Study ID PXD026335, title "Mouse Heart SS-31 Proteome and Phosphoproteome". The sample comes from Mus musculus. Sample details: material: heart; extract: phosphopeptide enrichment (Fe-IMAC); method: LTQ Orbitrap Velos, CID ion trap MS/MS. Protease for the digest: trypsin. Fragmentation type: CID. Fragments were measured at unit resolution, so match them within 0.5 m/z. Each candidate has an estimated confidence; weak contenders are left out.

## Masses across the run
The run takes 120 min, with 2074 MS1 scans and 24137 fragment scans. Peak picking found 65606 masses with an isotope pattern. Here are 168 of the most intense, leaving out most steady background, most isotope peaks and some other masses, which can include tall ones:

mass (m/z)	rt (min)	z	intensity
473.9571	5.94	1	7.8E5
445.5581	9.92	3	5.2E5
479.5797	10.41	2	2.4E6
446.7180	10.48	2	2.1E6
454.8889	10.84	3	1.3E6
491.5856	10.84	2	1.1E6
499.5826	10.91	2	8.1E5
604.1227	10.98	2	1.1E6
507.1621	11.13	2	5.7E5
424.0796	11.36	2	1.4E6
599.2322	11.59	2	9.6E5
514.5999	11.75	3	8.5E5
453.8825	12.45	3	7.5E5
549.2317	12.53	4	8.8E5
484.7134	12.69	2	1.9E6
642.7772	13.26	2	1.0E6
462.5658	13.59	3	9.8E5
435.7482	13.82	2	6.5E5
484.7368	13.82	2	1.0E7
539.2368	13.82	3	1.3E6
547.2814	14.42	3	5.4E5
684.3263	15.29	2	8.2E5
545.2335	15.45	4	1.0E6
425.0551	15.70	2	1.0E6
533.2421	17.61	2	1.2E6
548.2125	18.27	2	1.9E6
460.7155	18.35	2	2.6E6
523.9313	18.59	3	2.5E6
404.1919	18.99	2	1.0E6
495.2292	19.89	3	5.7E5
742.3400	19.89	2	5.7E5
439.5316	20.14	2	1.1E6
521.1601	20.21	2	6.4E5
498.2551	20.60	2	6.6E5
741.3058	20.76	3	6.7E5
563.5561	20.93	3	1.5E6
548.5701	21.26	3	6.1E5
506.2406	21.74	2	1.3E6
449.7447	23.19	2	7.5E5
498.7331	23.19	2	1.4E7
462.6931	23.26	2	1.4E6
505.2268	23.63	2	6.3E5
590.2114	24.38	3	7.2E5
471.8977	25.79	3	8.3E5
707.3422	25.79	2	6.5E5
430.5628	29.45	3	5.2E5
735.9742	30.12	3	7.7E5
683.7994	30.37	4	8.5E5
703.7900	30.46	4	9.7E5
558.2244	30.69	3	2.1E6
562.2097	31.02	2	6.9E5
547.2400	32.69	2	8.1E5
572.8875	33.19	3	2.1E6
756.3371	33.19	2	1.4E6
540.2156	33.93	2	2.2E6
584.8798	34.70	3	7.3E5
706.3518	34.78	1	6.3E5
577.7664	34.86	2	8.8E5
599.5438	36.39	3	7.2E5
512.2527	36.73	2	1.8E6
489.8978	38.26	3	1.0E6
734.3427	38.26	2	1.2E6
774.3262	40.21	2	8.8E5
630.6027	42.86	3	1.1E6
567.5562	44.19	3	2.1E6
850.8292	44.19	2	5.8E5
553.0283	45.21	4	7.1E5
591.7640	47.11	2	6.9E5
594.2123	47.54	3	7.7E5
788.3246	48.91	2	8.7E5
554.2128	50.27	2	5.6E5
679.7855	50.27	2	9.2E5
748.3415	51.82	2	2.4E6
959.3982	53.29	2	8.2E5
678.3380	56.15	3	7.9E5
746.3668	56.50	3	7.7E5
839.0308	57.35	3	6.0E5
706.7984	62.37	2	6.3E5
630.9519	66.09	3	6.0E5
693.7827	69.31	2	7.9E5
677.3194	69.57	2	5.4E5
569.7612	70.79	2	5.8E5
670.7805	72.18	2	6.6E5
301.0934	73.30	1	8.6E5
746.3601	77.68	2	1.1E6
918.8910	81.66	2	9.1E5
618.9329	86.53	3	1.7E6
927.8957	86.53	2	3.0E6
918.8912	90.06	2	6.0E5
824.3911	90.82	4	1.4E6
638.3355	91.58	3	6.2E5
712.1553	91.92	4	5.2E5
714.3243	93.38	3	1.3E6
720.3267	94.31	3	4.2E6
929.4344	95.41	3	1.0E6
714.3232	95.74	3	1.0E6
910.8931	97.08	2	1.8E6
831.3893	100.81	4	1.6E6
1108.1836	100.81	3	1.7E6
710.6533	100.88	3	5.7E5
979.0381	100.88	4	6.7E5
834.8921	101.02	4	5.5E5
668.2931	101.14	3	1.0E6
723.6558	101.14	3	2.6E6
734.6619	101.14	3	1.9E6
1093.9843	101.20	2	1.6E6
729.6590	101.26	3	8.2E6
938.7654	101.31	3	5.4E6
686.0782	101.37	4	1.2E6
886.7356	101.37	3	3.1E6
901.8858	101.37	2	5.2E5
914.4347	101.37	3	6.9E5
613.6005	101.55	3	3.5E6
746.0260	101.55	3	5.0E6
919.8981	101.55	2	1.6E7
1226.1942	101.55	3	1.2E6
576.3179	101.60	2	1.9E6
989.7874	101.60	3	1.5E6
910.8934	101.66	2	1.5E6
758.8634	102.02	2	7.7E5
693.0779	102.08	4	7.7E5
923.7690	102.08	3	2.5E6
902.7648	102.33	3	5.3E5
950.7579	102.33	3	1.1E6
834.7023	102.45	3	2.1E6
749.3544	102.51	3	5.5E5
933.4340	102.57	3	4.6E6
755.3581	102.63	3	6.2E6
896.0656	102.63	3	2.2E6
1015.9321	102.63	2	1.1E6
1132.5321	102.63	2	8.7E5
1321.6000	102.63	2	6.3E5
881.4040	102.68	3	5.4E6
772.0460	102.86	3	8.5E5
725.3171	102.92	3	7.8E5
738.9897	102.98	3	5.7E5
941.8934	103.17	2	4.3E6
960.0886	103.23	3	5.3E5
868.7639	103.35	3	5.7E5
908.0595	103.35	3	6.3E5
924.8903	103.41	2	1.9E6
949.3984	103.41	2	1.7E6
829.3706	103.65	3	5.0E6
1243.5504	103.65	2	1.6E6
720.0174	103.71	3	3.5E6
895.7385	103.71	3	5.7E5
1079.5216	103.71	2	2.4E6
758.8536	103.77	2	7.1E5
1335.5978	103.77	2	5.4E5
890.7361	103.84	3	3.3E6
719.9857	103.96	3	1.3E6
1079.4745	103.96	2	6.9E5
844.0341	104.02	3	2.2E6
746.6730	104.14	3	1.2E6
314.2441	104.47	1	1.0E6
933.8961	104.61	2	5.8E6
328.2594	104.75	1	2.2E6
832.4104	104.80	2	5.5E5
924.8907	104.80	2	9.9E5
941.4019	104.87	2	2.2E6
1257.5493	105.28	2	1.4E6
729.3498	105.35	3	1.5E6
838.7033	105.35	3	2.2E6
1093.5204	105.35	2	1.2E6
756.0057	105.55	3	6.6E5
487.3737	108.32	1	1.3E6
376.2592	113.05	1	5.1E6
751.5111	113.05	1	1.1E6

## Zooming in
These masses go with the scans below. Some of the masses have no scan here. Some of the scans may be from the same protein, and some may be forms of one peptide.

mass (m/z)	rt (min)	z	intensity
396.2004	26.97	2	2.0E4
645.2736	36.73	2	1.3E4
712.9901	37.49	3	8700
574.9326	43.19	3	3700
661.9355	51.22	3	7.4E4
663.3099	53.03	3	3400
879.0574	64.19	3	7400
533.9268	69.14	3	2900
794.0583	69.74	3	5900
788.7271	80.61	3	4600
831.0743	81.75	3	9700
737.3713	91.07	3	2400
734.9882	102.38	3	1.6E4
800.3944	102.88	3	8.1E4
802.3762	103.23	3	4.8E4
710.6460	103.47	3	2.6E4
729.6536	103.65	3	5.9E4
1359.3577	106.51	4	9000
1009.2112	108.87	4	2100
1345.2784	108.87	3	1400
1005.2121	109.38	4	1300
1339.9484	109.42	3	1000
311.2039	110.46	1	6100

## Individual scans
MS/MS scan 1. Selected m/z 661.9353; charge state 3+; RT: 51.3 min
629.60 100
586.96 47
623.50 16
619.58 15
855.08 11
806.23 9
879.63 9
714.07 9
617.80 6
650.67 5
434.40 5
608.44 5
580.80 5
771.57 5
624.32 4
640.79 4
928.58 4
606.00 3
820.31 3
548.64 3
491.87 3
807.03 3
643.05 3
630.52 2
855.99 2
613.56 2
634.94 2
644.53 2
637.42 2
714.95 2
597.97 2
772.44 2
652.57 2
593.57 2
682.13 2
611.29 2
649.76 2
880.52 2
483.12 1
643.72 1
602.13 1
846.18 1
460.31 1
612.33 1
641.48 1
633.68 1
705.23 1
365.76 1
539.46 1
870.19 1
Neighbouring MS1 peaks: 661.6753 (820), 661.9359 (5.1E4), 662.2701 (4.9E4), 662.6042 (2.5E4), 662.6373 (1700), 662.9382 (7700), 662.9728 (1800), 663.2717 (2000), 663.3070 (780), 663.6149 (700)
Ions assigned:
434.40: y7 2+
491.87: y8 2+
586.96: y15-H3PO4 3+
606.00: y10 2+
619.58: y15 3+
629.60: parent-H3PO4 3+
714.07: y12 2+
771.57: y13 2+
806.23: y14-H3PO4 2+
855.08: y14 2+
879.63: y15-H3PO4 2+
928.58: y15 2+
Putative peptide: GAFS[Phospho]DSEDIDHHSLM[Oxidation]AR
Estimated confidence: good
Also possible: GAFSDS[Phospho]EDIDHHSLM[Oxidation]AR - speculative
The site of the modification is ambiguous.

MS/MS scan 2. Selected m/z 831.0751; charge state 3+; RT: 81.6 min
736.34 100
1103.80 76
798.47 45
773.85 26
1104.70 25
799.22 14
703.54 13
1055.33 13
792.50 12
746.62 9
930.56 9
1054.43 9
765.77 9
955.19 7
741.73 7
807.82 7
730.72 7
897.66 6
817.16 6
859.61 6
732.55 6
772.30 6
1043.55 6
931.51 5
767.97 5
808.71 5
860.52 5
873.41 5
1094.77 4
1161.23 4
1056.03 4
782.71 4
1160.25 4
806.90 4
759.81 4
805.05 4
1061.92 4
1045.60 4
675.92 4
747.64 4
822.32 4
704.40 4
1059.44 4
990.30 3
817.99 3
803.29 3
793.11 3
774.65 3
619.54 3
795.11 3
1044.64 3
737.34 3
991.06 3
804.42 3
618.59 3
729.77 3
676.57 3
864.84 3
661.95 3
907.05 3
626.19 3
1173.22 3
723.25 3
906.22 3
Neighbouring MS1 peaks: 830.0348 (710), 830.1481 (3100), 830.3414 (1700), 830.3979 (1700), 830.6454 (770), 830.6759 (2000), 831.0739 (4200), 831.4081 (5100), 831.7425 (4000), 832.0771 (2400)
Ions assigned:
619.54: b12-H3PO4 2+
675.92: b13-H3PO4 2+
732.55: b14-H3PO4 2+
736.34: y19 3+
746.62: y6
747.64: y6 13C
773.85: y20 3+
798.47: parent-H3PO4 3+
859.61: y7
930.56: y8
931.51: y8 13C
1055.33: y18 2+
1103.80: y19 2+
Putative peptide: ATLPEADGERQS[Phospho]ILAIQNEVEK
Estimated confidence: firm

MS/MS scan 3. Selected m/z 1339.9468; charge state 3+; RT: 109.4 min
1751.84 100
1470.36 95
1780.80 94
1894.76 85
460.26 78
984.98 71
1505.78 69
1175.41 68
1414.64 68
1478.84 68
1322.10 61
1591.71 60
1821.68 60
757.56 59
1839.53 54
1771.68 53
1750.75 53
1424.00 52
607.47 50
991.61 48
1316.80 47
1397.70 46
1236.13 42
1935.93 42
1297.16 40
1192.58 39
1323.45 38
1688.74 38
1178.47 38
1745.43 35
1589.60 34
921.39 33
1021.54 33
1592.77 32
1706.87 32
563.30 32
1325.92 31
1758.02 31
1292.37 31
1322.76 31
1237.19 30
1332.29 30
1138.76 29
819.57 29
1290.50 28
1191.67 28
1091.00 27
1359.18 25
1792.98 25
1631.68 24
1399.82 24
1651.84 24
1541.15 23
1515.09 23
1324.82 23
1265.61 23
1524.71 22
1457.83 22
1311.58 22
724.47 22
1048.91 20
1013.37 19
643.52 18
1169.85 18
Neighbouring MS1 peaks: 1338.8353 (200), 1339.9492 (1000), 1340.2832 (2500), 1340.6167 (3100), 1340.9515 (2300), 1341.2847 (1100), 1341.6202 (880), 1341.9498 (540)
Ions assigned:
460.26: y4
607.47: y5
757.56: b7
984.98: y18 2+
991.61: b9
1169.85: y10
1191.67: b11
1265.61: y11-H2O
1311.58: b24 2+
1359.18: b26-H2O 2+
1397.70: y13
1414.64: y26 2+
1478.84: y27 2+
1541.15: y29-H2O 2+ or y29-NH3 2+
1591.71: b30 2+
1631.68: y30 2+
1651.84: b15
1750.75: b16
1821.68: b17
Putative peptide: [Formyl]-DC[Carbamidomethyl]AGVILYAAEC[Carbamidomethyl]ATQVALDGIQC[Carbamidomethyl]LGGNGYINDFPMGR
Estimated confidence: tentative

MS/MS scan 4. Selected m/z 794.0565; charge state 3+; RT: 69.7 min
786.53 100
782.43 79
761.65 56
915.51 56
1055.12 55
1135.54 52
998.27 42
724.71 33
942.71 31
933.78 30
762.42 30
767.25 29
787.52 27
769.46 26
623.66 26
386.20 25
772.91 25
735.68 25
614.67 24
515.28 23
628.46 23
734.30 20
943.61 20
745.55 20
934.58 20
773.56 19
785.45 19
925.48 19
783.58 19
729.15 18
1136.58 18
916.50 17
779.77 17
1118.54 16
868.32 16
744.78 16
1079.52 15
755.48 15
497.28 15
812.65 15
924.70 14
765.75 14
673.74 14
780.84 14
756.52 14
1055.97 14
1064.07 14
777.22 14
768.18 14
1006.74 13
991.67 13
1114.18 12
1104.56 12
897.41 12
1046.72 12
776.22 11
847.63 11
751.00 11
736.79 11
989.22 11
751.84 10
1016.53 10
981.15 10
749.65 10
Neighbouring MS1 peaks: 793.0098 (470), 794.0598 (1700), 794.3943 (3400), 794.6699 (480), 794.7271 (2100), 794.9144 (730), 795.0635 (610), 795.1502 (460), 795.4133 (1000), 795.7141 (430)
Ions assigned:
386.20: y3
497.28: b5 or y4-H2O
515.28: y4
628.46: y5
786.53: y7
787.52: y7 13C
915.51: y8
916.50: y8 13C
942.71: y17 2+
998.27: b19 2+
1006.74: y18 2+
1016.53: b10
1055.12: b20 2+
1118.54: y10-NH3
1135.54: y10
1136.58: y10 13C
Putative peptide: GPTLKPAFGM[Oxidation]TQGYEGTLENPR
Estimated confidence: firm

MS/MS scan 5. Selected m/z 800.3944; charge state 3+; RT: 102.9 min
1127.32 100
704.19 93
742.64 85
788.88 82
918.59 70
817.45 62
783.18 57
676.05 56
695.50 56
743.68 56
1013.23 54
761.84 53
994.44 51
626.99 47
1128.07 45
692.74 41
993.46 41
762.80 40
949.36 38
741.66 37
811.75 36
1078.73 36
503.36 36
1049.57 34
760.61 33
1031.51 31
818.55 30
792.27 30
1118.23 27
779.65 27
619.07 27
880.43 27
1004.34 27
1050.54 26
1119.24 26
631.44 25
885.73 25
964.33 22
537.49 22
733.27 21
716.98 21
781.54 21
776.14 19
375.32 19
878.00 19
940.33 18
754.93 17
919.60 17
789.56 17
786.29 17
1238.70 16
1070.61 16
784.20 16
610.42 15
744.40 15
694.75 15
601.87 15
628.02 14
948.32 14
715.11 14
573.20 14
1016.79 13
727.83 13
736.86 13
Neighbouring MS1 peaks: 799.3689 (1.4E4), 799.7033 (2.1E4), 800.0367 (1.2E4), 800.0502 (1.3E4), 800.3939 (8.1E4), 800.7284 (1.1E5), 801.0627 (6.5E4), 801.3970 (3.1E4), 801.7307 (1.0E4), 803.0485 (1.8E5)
Ions assigned:
375.32: y3
503.36: y4
610.42: b10-H2O 2+
626.99: b11-H3PO4 2+
631.44: y5
676.05: b11 2+
704.19: y12 2+
741.66: b12 2+
760.61: y13 2+
792.27: b13 2+
817.45: y7
818.55: y7 13C
880.43: b7
918.59: y8
919.60: y8 13C
949.36: b16 2+
964.33: b17-H3PO4 2+
993.46: b8
1013.23: b17 2+
1016.79: y18-H3PO4 2+
1049.57: y9
1050.54: y9 13C
1070.61: b18 2+
1118.23: b19-H2O 2+
1127.32: b19 2+
Putative peptide: RLSLS[Phospho]QDLPFLMTGEQQDLK
Estimated confidence: tentative
Also possible: RLS[Phospho]LSQDLPFLMTGEQQDLK - tentative
The site of the modification is ambiguous.

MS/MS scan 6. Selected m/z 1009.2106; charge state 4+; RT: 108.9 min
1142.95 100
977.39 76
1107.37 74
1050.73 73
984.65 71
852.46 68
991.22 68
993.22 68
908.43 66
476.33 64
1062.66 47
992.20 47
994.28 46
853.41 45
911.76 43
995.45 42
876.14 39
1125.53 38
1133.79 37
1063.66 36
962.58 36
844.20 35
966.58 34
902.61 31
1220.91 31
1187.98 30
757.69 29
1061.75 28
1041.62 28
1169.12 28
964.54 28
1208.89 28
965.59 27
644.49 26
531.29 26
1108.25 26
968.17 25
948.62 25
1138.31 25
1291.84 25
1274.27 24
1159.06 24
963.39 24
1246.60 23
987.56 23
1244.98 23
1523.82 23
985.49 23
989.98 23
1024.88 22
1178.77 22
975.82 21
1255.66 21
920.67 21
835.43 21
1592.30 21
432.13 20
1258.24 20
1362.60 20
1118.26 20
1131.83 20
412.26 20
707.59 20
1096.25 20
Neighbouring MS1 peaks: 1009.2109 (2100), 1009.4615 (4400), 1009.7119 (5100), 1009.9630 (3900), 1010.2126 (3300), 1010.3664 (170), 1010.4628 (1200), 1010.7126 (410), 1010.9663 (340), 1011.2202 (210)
Ions assigned:
432.13: b4
476.33: y4
531.29: b5
644.49: b6
707.59: y13 2+
835.43: y7-NH3
844.20: y15 2+
852.46: y7
853.41: y7 13C
920.67: b8
964.54: y17 2+
968.17: b18 2+
993.22: y18 2+
1041.62: y19-H2O 2+
1050.73: y19 2+
1062.66: b10
1063.66: b10 13C
1107.37: y20 2+
1142.95: y21 2+
1523.82: b14
Putative peptide: [Formyl]-DC[Carbamidomethyl]AGVILYAAEC[Carbamidomethyl]ATQVALDGIQC[Carbamidomethyl]LGGNGYINDFPM[Oxidation]GR
Estimated confidence: good

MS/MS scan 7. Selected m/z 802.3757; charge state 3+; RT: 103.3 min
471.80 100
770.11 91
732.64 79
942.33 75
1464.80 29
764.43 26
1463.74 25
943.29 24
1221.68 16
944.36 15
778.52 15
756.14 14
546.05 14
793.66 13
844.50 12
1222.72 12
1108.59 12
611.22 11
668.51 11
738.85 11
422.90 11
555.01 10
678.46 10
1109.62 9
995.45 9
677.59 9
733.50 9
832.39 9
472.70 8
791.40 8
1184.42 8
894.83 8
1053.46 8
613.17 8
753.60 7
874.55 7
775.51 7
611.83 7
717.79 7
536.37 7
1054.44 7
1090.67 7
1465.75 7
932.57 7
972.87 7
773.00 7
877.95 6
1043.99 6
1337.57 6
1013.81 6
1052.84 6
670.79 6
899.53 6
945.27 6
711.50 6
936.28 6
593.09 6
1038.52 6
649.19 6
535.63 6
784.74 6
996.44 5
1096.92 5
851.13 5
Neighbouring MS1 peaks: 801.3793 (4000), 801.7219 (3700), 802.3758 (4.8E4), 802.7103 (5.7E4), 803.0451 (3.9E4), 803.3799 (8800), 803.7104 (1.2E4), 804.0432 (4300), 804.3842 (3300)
Ions assigned:
422.90: y7-H3PO4 2+
471.80: y7 2+
546.05: b11-H2O 2+
555.01: b11 2+
611.22: b12 2+
649.19: y10 2+
668.51: b13 2+
678.46: y5
732.64: b14 2+
756.14: y12 2+
770.11: parent-H3PO4 3+
844.50: y7-H3PO4
942.33: y7
943.29: y7 13C
995.45: b10
996.44: b10 13C
1053.46: y8-NH3
1108.59: b11
1109.62: b11 13C
1184.42: y9
1221.68: b12
1222.72: b12 13C
1463.74: b14
Putative peptide: [Gln->pyro-Glu]-QGAIYHGLATLLNQPS[Phospho]PM[Oxidation]MQR
Estimated confidence: tentative
Also possible: [Gln->pyro-Glu]-QGAIYHGLATLLNQPS[Phospho]PMM[Oxidation]QR - tentative
The site of the modification is ambiguous.

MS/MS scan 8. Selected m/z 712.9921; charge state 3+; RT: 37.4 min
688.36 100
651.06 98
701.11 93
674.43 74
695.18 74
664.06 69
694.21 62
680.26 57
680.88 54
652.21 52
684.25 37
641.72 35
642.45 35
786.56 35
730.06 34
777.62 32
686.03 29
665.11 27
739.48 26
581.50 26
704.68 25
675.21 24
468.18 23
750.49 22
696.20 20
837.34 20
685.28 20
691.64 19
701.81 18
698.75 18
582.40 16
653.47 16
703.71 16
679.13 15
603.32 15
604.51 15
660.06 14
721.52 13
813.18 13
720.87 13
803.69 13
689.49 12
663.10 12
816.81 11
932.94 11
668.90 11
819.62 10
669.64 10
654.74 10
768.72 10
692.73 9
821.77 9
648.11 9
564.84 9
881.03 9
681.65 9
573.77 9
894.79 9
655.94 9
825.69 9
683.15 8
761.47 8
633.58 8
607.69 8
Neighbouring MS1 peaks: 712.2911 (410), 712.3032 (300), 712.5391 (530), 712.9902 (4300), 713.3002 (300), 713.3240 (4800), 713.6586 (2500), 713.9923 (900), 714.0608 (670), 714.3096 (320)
Ions assigned:
468.18: b7-H3PO4
603.32: y7
651.06: y16 2+
680.26: parent-H3PO4 3+
694.21: y17 2+
730.06: y18 2+
761.47: y9
786.56: y19 2+
837.34: b10
Putative peptide: AAS[Phospho]GGAALASPGPGSGSGTPTGSGGK
Estimated confidence: fair
Also possible: AASGGAALAS[Phospho]PGPGSGSGTPTGSGGK - speculative
The site of the modification is ambiguous.

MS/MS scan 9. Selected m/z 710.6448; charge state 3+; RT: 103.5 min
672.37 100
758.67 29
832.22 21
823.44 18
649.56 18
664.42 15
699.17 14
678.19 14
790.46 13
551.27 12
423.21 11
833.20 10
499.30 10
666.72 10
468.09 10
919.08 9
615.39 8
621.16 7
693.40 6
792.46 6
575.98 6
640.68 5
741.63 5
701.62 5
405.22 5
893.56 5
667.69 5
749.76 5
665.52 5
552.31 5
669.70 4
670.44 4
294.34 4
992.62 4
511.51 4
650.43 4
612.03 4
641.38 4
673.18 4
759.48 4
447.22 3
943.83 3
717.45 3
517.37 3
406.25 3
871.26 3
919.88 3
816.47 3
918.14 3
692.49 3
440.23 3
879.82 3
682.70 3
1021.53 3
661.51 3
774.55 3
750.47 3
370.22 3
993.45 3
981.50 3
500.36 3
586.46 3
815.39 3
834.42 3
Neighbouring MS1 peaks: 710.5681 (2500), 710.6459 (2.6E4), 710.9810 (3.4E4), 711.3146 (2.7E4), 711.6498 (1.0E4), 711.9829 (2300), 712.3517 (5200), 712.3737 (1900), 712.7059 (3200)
Ions assigned:
370.22: b4-H3PO4
405.22: y3-H2O
423.21: y3
468.09: b4
517.37: b5-H3PO4
551.27: y4
552.31: y4 13C
575.98: y9 2+
615.39: b5
649.56: y10 2+
664.42: y5
665.52: y5 13C
678.19: parent-H3PO4 3+
758.67: y12 2+
790.46: b13 2+
792.46: y6
832.22: y13 2+
893.56: y7
919.08: b15 2+
1021.53: y8
Putative peptide: SS[Phospho]NVFSMFEQTQIQEFK
Estimated confidence: fair
Also possible: S[Phospho]SNVFSMFEQTQIQEFK - speculative
The site of the modification is ambiguous.

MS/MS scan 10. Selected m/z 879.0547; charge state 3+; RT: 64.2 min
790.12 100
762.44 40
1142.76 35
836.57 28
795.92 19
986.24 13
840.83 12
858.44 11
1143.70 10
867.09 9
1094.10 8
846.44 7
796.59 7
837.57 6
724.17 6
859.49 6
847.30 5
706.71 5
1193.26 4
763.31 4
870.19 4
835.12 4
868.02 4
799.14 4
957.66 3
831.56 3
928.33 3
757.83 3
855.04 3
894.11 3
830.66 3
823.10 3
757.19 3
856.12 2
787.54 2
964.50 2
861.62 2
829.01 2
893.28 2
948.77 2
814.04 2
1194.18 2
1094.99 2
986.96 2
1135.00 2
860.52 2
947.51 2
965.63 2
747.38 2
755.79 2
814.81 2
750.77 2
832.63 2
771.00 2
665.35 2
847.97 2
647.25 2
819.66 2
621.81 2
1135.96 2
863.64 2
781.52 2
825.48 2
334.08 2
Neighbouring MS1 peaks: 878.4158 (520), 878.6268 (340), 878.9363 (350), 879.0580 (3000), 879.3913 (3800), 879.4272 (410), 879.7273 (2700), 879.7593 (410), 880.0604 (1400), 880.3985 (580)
Ions assigned:
762.44: y20 3+
787.54: y14-H3PO4 2+
795.92: y21 3+
836.57: y14 2+
840.83: b15-H3PO4 2+
858.44: y8
859.49: y8 13C
957.66: y16 2+
964.50: b9
986.24: y17 2+
1142.76: y20 2+
1193.26: y21 2+
Putative peptide: YSTPSEGEIPERYST[Phospho]PSGEALER
Estimated confidence: tentative
Also possible: YSTPSEGEIPERY[Phospho]STPSGEALER - speculative; YSTPSEGEIPERYS[Phospho]TPSGEALER - speculative
The site of the modification is ambiguous.

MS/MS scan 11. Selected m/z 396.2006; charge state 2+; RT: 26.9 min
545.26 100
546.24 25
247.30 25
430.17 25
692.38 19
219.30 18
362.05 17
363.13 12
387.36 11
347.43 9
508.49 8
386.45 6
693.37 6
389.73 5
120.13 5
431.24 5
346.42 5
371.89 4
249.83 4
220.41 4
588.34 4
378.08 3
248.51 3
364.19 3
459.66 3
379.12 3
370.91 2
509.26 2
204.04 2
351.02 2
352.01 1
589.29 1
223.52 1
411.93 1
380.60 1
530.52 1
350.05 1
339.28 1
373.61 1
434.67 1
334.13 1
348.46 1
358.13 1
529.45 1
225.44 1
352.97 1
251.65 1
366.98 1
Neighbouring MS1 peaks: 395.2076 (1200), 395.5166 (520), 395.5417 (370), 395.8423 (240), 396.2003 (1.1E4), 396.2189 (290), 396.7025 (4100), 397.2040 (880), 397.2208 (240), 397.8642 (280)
Ions assigned:
120.13: imm. F
219.30: a2
247.30: b2
362.05: b3
387.36: parent-H2O 2+
430.17: y4
545.26: y5
546.24: y5 13C
588.34: b5
589.29: b5 13C
692.38: y6
693.37: y6 13C
Putative peptide: VFDPEGK
Estimated confidence: fair

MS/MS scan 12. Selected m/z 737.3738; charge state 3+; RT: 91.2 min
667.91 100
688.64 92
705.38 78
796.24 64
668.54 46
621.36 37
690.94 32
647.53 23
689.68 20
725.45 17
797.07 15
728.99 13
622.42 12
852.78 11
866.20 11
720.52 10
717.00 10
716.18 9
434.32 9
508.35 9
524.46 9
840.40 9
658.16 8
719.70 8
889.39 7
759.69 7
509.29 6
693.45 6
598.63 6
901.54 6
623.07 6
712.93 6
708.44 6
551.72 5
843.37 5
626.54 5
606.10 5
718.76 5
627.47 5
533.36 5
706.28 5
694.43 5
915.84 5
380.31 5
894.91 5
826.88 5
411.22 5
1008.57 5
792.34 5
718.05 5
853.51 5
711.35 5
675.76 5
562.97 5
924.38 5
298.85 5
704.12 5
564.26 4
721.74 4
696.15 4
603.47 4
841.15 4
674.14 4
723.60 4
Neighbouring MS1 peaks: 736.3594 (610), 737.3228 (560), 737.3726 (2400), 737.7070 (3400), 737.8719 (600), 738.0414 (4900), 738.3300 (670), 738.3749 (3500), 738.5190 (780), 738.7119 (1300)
Ions assigned: nothing assigned
Putative peptide: unknown

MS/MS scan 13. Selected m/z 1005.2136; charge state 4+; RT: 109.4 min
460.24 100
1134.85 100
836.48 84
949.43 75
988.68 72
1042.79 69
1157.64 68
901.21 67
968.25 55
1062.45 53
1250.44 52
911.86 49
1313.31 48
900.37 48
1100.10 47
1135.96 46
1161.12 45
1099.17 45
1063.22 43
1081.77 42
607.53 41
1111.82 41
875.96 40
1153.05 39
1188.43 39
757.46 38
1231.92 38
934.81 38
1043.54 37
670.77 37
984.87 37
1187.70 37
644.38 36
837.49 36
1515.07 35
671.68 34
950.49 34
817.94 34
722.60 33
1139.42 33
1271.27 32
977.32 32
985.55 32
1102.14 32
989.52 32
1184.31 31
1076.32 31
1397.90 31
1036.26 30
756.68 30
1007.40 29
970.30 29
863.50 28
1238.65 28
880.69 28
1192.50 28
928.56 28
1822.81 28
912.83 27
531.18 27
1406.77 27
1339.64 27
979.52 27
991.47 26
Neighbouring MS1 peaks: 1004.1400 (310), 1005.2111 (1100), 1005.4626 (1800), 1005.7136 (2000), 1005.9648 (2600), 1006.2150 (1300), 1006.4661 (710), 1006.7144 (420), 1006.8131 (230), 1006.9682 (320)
Compared with scan 6, this peptide measures about 15.99 Da lighter. The peaks in common include that scan's b5, b6, b10 and b18 2+. Shifted by that mass, divided by the ion's charge: that scan's y4 to 460.24, y7 to 836.48, y18 2+ to 984.87, y19 2+ to 1042.79, y20 2+ to 1099.17.
Ions assigned:
460.24: y4
531.18: b5
607.53: y5
644.38: b6
757.46: b7
836.48: y7
837.49: y7 13C
949.43: y8
950.49: y8 13C
968.25: b18 2+
984.87: y18 2+
991.47: b9
1042.79: y19 2+
1062.45: b10
1099.17: y20 2+
1134.85: y21 2+
1184.31: y22 2+
1339.64: b25 2+
1822.81: y34 2+
Putative peptide: [Formyl]-DC[Carbamidomethyl]AGVILYAAEC[Carbamidomethyl]ATQVALDGIQC[Carbamidomethyl]LGGNGYINDFPMGR
Estimated confidence: fair

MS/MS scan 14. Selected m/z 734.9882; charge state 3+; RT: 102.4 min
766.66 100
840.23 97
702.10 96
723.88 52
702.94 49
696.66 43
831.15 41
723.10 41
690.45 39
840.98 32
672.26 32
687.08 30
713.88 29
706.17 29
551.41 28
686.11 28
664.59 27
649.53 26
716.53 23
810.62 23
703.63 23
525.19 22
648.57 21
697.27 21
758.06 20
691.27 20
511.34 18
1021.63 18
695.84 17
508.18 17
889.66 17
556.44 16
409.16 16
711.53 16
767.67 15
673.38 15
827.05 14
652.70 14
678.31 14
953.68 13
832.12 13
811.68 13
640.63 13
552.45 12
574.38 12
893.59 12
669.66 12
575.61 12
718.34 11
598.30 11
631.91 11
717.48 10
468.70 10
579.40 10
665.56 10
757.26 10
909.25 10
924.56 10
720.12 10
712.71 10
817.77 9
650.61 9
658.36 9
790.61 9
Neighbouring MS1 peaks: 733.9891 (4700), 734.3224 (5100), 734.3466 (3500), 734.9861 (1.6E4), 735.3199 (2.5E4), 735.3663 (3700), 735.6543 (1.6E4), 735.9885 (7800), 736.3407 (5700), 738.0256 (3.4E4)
Ions assigned:
409.16: b4-NH3
525.19: b5
551.41: y4
552.45: y4 13C
574.38: b6-H3PO4
649.53: y10 2+
664.59: y5
665.56: y5 13C
672.26: b6
673.38: b6 13C
702.10: parent-H3PO4 3+
723.10: y11 2+
766.66: y12 2+
827.05: b14 2+
840.23: y13 2+
889.66: y14 2+
893.59: y7
1021.63: y8
Putative peptide: GSS[Phospho]NVFSM[Oxidation]FEQTQIQEFK
Estimated confidence: tentative
Also possible: GS[Phospho]SNVFSM[Oxidation]FEQTQIQEFK - tentative
The site of the modification is ambiguous.

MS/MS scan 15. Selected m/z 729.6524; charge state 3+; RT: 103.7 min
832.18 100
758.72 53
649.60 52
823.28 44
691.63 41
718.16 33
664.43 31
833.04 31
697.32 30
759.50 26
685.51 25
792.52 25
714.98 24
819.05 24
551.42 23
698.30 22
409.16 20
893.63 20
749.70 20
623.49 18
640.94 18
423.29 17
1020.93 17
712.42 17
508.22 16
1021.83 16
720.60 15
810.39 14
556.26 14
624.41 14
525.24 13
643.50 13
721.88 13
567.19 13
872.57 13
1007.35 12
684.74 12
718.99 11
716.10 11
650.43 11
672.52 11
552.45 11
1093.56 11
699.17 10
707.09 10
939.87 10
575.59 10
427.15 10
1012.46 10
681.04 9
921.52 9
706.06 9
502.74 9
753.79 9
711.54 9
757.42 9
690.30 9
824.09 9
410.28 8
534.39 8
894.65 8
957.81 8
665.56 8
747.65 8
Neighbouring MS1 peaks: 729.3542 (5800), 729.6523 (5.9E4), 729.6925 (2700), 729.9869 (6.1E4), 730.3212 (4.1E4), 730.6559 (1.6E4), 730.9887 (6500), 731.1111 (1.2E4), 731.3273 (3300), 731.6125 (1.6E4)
Ions assigned:
409.16: b4-NH3
423.29: y3
508.22: b5-NH3
525.24: b5
534.39: y4-NH3
551.42: y4
552.45: y4 13C
649.60: y10 2+
664.43: y5
665.56: y5 13C
697.32: parent-H3PO4 3+
714.98: y11 2+
758.72: y12 2+
792.52: y6
819.05: b14 2+
832.18: y13 2+
893.63: y7
894.65: y7 13C
1020.93: b17 2+
Putative peptide: GSS[Phospho]NVFSMFEQTQIQEFK
Estimated confidence: tentative
Also possible: GS[Phospho]SNVFSMFEQTQIQEFK - tentative
The site of the modification is ambiguous.

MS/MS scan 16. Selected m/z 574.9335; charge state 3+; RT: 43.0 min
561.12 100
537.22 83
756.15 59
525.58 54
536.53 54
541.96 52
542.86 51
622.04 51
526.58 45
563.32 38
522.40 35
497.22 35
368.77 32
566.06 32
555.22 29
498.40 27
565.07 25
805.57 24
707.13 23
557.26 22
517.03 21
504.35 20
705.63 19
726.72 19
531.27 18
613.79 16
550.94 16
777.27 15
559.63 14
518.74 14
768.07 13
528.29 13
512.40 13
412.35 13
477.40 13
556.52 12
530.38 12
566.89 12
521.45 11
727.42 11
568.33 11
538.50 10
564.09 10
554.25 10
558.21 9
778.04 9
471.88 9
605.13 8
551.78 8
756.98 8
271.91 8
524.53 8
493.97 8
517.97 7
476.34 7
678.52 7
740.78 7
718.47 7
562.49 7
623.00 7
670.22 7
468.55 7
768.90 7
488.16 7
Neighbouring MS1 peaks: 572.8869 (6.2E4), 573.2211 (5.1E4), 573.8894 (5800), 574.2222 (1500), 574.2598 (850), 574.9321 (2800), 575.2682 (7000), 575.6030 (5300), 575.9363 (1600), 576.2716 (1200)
Ions assigned:
368.77: y7 2+
412.35: y8 2+
497.22: y4
565.07: b12-H3PO4 2+
568.33: y5
605.13: b5
613.79: b12 2+ or b13-H3PO4 2+
718.47: y7-H2O
Putative peptide: ENPPS[Phospho]PPTSPAAPQPR
Estimated confidence: fair

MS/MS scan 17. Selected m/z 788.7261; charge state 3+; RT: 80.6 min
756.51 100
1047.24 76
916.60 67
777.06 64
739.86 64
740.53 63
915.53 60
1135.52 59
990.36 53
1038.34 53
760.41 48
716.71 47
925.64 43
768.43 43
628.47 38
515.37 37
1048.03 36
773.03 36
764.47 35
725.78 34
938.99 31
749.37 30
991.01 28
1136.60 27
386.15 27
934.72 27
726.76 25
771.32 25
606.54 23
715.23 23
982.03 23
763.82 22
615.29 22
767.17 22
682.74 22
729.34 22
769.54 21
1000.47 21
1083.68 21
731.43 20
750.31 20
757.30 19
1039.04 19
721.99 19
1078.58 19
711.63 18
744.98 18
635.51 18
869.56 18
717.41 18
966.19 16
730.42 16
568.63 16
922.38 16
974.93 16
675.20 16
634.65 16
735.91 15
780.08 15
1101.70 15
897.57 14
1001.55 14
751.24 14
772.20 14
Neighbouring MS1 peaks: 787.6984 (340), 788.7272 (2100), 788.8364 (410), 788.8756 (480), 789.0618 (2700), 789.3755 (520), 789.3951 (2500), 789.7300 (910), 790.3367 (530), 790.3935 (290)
Relative to scan 4, this peptide measures about 15.99 Da lighter. The peaks in common include scan 4's y3, y4, y5, y8 and y10. Moved by the same mass, divided by the ion's charge: scan 4's b10 to 1000.47, b19 2+ to 990.36, b20 2+ to 1047.24, y17 2+ to 934.72.
Ions assigned:
386.15: y3
515.37: y4
568.63: y10 2+
606.54: b12-H2O 2+
615.29: b12 2+
628.47: y5
682.74: y12 2+
725.78: b14 2+
729.34: y6
777.06: y14 2+
869.56: b9
897.57: y8-H2O
915.53: y8
925.64: b18 2+
934.72: y17 2+
990.36: b19 2+
1000.47: b10
1001.55: b10 13C
1047.24: b20 2+
1078.58: y9
1101.70: b11
1135.52: y10
1136.60: y10 13C
Putative peptide: GPTLKPAFGMTQGYEGTLENPR
Estimated confidence: firm

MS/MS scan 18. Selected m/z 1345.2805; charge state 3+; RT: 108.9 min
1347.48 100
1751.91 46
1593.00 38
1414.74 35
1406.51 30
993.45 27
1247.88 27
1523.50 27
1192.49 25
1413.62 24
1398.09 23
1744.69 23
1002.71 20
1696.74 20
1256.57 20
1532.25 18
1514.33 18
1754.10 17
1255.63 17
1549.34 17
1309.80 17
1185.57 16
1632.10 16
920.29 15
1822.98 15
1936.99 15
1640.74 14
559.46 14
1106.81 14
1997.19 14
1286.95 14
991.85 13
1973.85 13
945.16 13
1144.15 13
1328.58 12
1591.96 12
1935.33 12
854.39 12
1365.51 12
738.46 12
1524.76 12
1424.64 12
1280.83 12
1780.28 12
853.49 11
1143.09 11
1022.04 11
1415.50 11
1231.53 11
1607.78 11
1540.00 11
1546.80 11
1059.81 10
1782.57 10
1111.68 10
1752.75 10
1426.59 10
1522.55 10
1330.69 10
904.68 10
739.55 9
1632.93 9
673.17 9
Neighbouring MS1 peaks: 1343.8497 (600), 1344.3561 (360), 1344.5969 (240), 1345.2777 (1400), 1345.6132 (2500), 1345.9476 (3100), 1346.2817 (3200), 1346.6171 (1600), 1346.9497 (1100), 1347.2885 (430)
Ions assigned:
738.46: y6
920.29: b8
993.45: y18 2+
1185.57: y10
1192.49: y22 2+
1256.57: y23 2+
1330.69: b25-H2O 2+
1413.62: y13
1522.55: y28 2+
1523.50: b14
1591.96: b30 2+
1751.91: y32 2+
1780.28: b33 2+
1936.99: y36-H2O 2+
Putative peptide: [Formyl]-DC[Carbamidomethyl]AGVILYAAEC[Carbamidomethyl]ATQVALDGIQC[Carbamidomethyl]LGGNGYINDFPM[Oxidation]GR
Estimated confidence: speculative

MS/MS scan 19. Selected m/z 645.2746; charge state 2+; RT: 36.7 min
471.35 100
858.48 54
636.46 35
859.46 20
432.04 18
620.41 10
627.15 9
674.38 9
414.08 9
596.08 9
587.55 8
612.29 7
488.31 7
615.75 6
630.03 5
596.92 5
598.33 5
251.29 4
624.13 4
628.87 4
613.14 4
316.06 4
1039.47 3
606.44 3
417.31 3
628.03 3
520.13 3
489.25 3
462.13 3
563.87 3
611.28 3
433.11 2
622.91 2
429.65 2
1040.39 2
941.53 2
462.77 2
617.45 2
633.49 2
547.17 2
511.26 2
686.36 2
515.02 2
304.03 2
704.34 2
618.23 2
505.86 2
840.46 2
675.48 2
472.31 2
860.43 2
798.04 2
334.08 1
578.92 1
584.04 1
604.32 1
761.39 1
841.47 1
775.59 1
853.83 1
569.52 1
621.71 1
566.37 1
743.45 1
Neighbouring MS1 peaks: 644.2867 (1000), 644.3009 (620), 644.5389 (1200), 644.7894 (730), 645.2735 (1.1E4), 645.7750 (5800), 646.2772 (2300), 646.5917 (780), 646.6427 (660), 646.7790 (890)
Ions assigned:
334.08: b3-H3PO4
414.08: b3-H2O
417.31: y3
432.04: b3
433.11: b3 13C
471.35: y9-H3PO4 2+
488.31: y4
489.25: y4 13C
563.87: y10 2+
596.08: parent-H3PO4 2+
598.33: b5-H2O
617.45: y5
636.46: parent-H2O 2+
674.38: y6
675.48: y6 13C
704.34: b7-H3PO4
858.48: y8
859.46: y8 13C
941.53: y9-H3PO4
1039.47: y9
1040.39: y9 13C
Putative peptide: YST[Phospho]PSGEALER
Estimated confidence: firm

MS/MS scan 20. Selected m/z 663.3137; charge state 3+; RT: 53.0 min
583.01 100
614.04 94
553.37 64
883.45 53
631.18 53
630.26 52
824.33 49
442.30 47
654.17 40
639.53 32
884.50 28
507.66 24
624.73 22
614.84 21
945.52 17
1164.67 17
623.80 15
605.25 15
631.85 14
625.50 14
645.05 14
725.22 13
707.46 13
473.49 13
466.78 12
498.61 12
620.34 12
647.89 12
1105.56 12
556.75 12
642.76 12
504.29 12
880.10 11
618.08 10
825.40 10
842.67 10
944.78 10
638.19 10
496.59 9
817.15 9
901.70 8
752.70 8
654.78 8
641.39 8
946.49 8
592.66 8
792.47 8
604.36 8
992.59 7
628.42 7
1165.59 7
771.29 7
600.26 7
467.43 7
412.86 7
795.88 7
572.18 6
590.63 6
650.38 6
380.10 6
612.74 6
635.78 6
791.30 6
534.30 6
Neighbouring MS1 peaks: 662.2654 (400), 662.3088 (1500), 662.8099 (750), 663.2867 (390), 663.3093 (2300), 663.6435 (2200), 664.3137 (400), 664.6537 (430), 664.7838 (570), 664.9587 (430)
Ions assigned:
380.10: y3-NH3
442.30: y8 2+
496.59: b9 2+
504.29: b10-H3PO4 2+
534.30: y10 2+
553.37: b10 2+
583.01: y11 2+
630.26: parent-H3PO4 3+
654.17: b5
725.22: b6
752.70: b14 2+
824.33: b7
825.40: b7 13C
883.45: y8
884.50: y8 13C
992.59: b9
1105.56: b10
1164.67: y11
1165.59: y11 13C
Putative peptide: RSS[Phospho]DQAVPAIPTSNSYSK
Estimated confidence: speculative
Also possible: RS[Phospho]SDQAVPAIPTSNSYSK - speculative
The site of the modification is ambiguous.

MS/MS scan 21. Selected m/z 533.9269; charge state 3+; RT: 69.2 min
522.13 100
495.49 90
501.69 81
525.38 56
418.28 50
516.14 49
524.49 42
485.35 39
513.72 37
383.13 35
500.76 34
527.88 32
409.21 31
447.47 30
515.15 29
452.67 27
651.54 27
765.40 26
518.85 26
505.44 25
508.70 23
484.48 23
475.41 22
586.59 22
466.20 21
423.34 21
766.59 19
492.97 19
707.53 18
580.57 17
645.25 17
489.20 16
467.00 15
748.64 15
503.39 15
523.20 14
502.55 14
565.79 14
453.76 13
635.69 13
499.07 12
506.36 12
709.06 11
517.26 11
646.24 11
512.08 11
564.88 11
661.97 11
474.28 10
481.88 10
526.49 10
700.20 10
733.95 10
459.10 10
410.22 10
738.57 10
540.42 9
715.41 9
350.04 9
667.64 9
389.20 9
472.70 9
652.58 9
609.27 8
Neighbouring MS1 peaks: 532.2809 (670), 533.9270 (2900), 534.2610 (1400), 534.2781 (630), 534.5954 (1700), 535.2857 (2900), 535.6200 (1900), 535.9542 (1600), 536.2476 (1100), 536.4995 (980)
Ions assigned:
383.13: b7 2+ or b8-H3PO4 2+
409.21: b4
410.22: b4 13C
418.28: y7 2+
423.34: y3
475.41: b9 2+
501.69: parent-H3PO4 3+
651.54: y5
652.58: y5 13C
738.57: y6
765.40: b7
Putative peptide: SGS[Phospho]PKLDPSEVYLK
Estimated confidence: fair
Also possible: S[Phospho]GSPKLDPSEVYLK - speculative
The site of the modification is ambiguous.

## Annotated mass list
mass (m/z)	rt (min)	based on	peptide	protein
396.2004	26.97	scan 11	VFDPEGK (uncertain)	Myl2, if the peptide is right
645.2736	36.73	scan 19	YST[Phospho]PSGEALER	Ttn
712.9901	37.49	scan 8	AAS[Phospho]GGAALASPGPGSGSGTPTGSGGK (site uncertain)	Rasip1
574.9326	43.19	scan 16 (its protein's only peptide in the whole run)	ENPPS[Phospho]PPTSPAAPQPR (uncertain)	Sfr1, if the peptide is right (rests on one peptide)
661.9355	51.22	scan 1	GAFS[Phospho]DSEDIDHHSLM[Oxidation]AR (site uncertain)	Ttn
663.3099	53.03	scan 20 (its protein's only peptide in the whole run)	RSS[Phospho]DQAVPAIPTSNSYSK (only a guess)	Mark2, if the peptide is right (rests on one peptide)
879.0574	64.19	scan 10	YSTPSEGEIPERYST[Phospho]PSGEALER (site uncertain)	Ttn
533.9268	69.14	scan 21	SGS[Phospho]PKLDPSEVYLK (site uncertain)	Magi3
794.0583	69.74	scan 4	GPTLKPAFGM[Oxidation]TQGYEGTLENPR	Ttn
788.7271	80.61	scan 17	GPTLKPAFGMTQGYEGTLENPR	Ttn
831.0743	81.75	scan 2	ATLPEADGERQS[Phospho]ILAIQNEVEK	Actn2
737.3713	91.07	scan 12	unassigned	-
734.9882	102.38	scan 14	GSS[Phospho]NVFSM[Oxidation]FEQTQIQEFK (site uncertain)	Myl2
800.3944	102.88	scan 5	RLSLS[Phospho]QDLPFLMTGEQQDLK (site uncertain)	Ttn
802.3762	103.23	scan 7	[Gln->pyro-Glu]-QGAIYHGLATLLNQPS[Phospho]PM[Oxidation]MQR (site uncertain)	Afdn
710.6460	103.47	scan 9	SS[Phospho]NVFSMFEQTQIQEFK (site uncertain)	Myl2
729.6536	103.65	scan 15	GSS[Phospho]NVFSMFEQTQIQEFK (site uncertain)	Myl2
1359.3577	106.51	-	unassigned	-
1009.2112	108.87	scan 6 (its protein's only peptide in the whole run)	[Formyl]-DC[Carbamidomethyl]AGVILYAAEC[Carbamidomethyl]ATQVALDGIQC[Carbamidomethyl]LGGNGYINDFPM[Oxidation]GR	Ivd (rests on one peptide)
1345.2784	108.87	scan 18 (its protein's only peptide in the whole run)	[Formyl]-DC[Carbamidomethyl]AGVILYAAEC[Carbamidomethyl]ATQVALDGIQC[Carbamidomethyl]LGGNGYINDFPM[Oxidation]GR (only a guess)	Ivd, if the peptide is right (rests on one peptide)
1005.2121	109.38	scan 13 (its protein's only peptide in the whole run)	[Formyl]-DC[Carbamidomethyl]AGVILYAAEC[Carbamidomethyl]ATQVALDGIQC[Carbamidomethyl]LGGNGYINDFPMGR (uncertain)	Ivd, if the peptide is right (rests on one peptide)
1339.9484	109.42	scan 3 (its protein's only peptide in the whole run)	[Formyl]-DC[Carbamidomethyl]AGVILYAAEC[Carbamidomethyl]ATQVALDGIQC[Carbamidomethyl]LGGNGYINDFPMGR (only a guess)	Ivd, if the peptide is right (rests on one peptide)
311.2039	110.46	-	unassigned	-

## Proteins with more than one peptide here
- Scans 1, 4, 5, 10, 17 and 19: 5 peptides of Isoform 3 of Titin (Ttn, A2ASS6-3). These scans cover residues 3429-3445, 4685-4706, 4718-4737 and 4921-4943 of its 5508 residues.
- Scans 9, 14 and 15: 2 peptides of Myosin regulatory light chain 2, ventricular/cardiac muscle isoform (Myl2, P51667). These scans cover residues 13-30 of its 166 residues. Scan 11 may belong here too.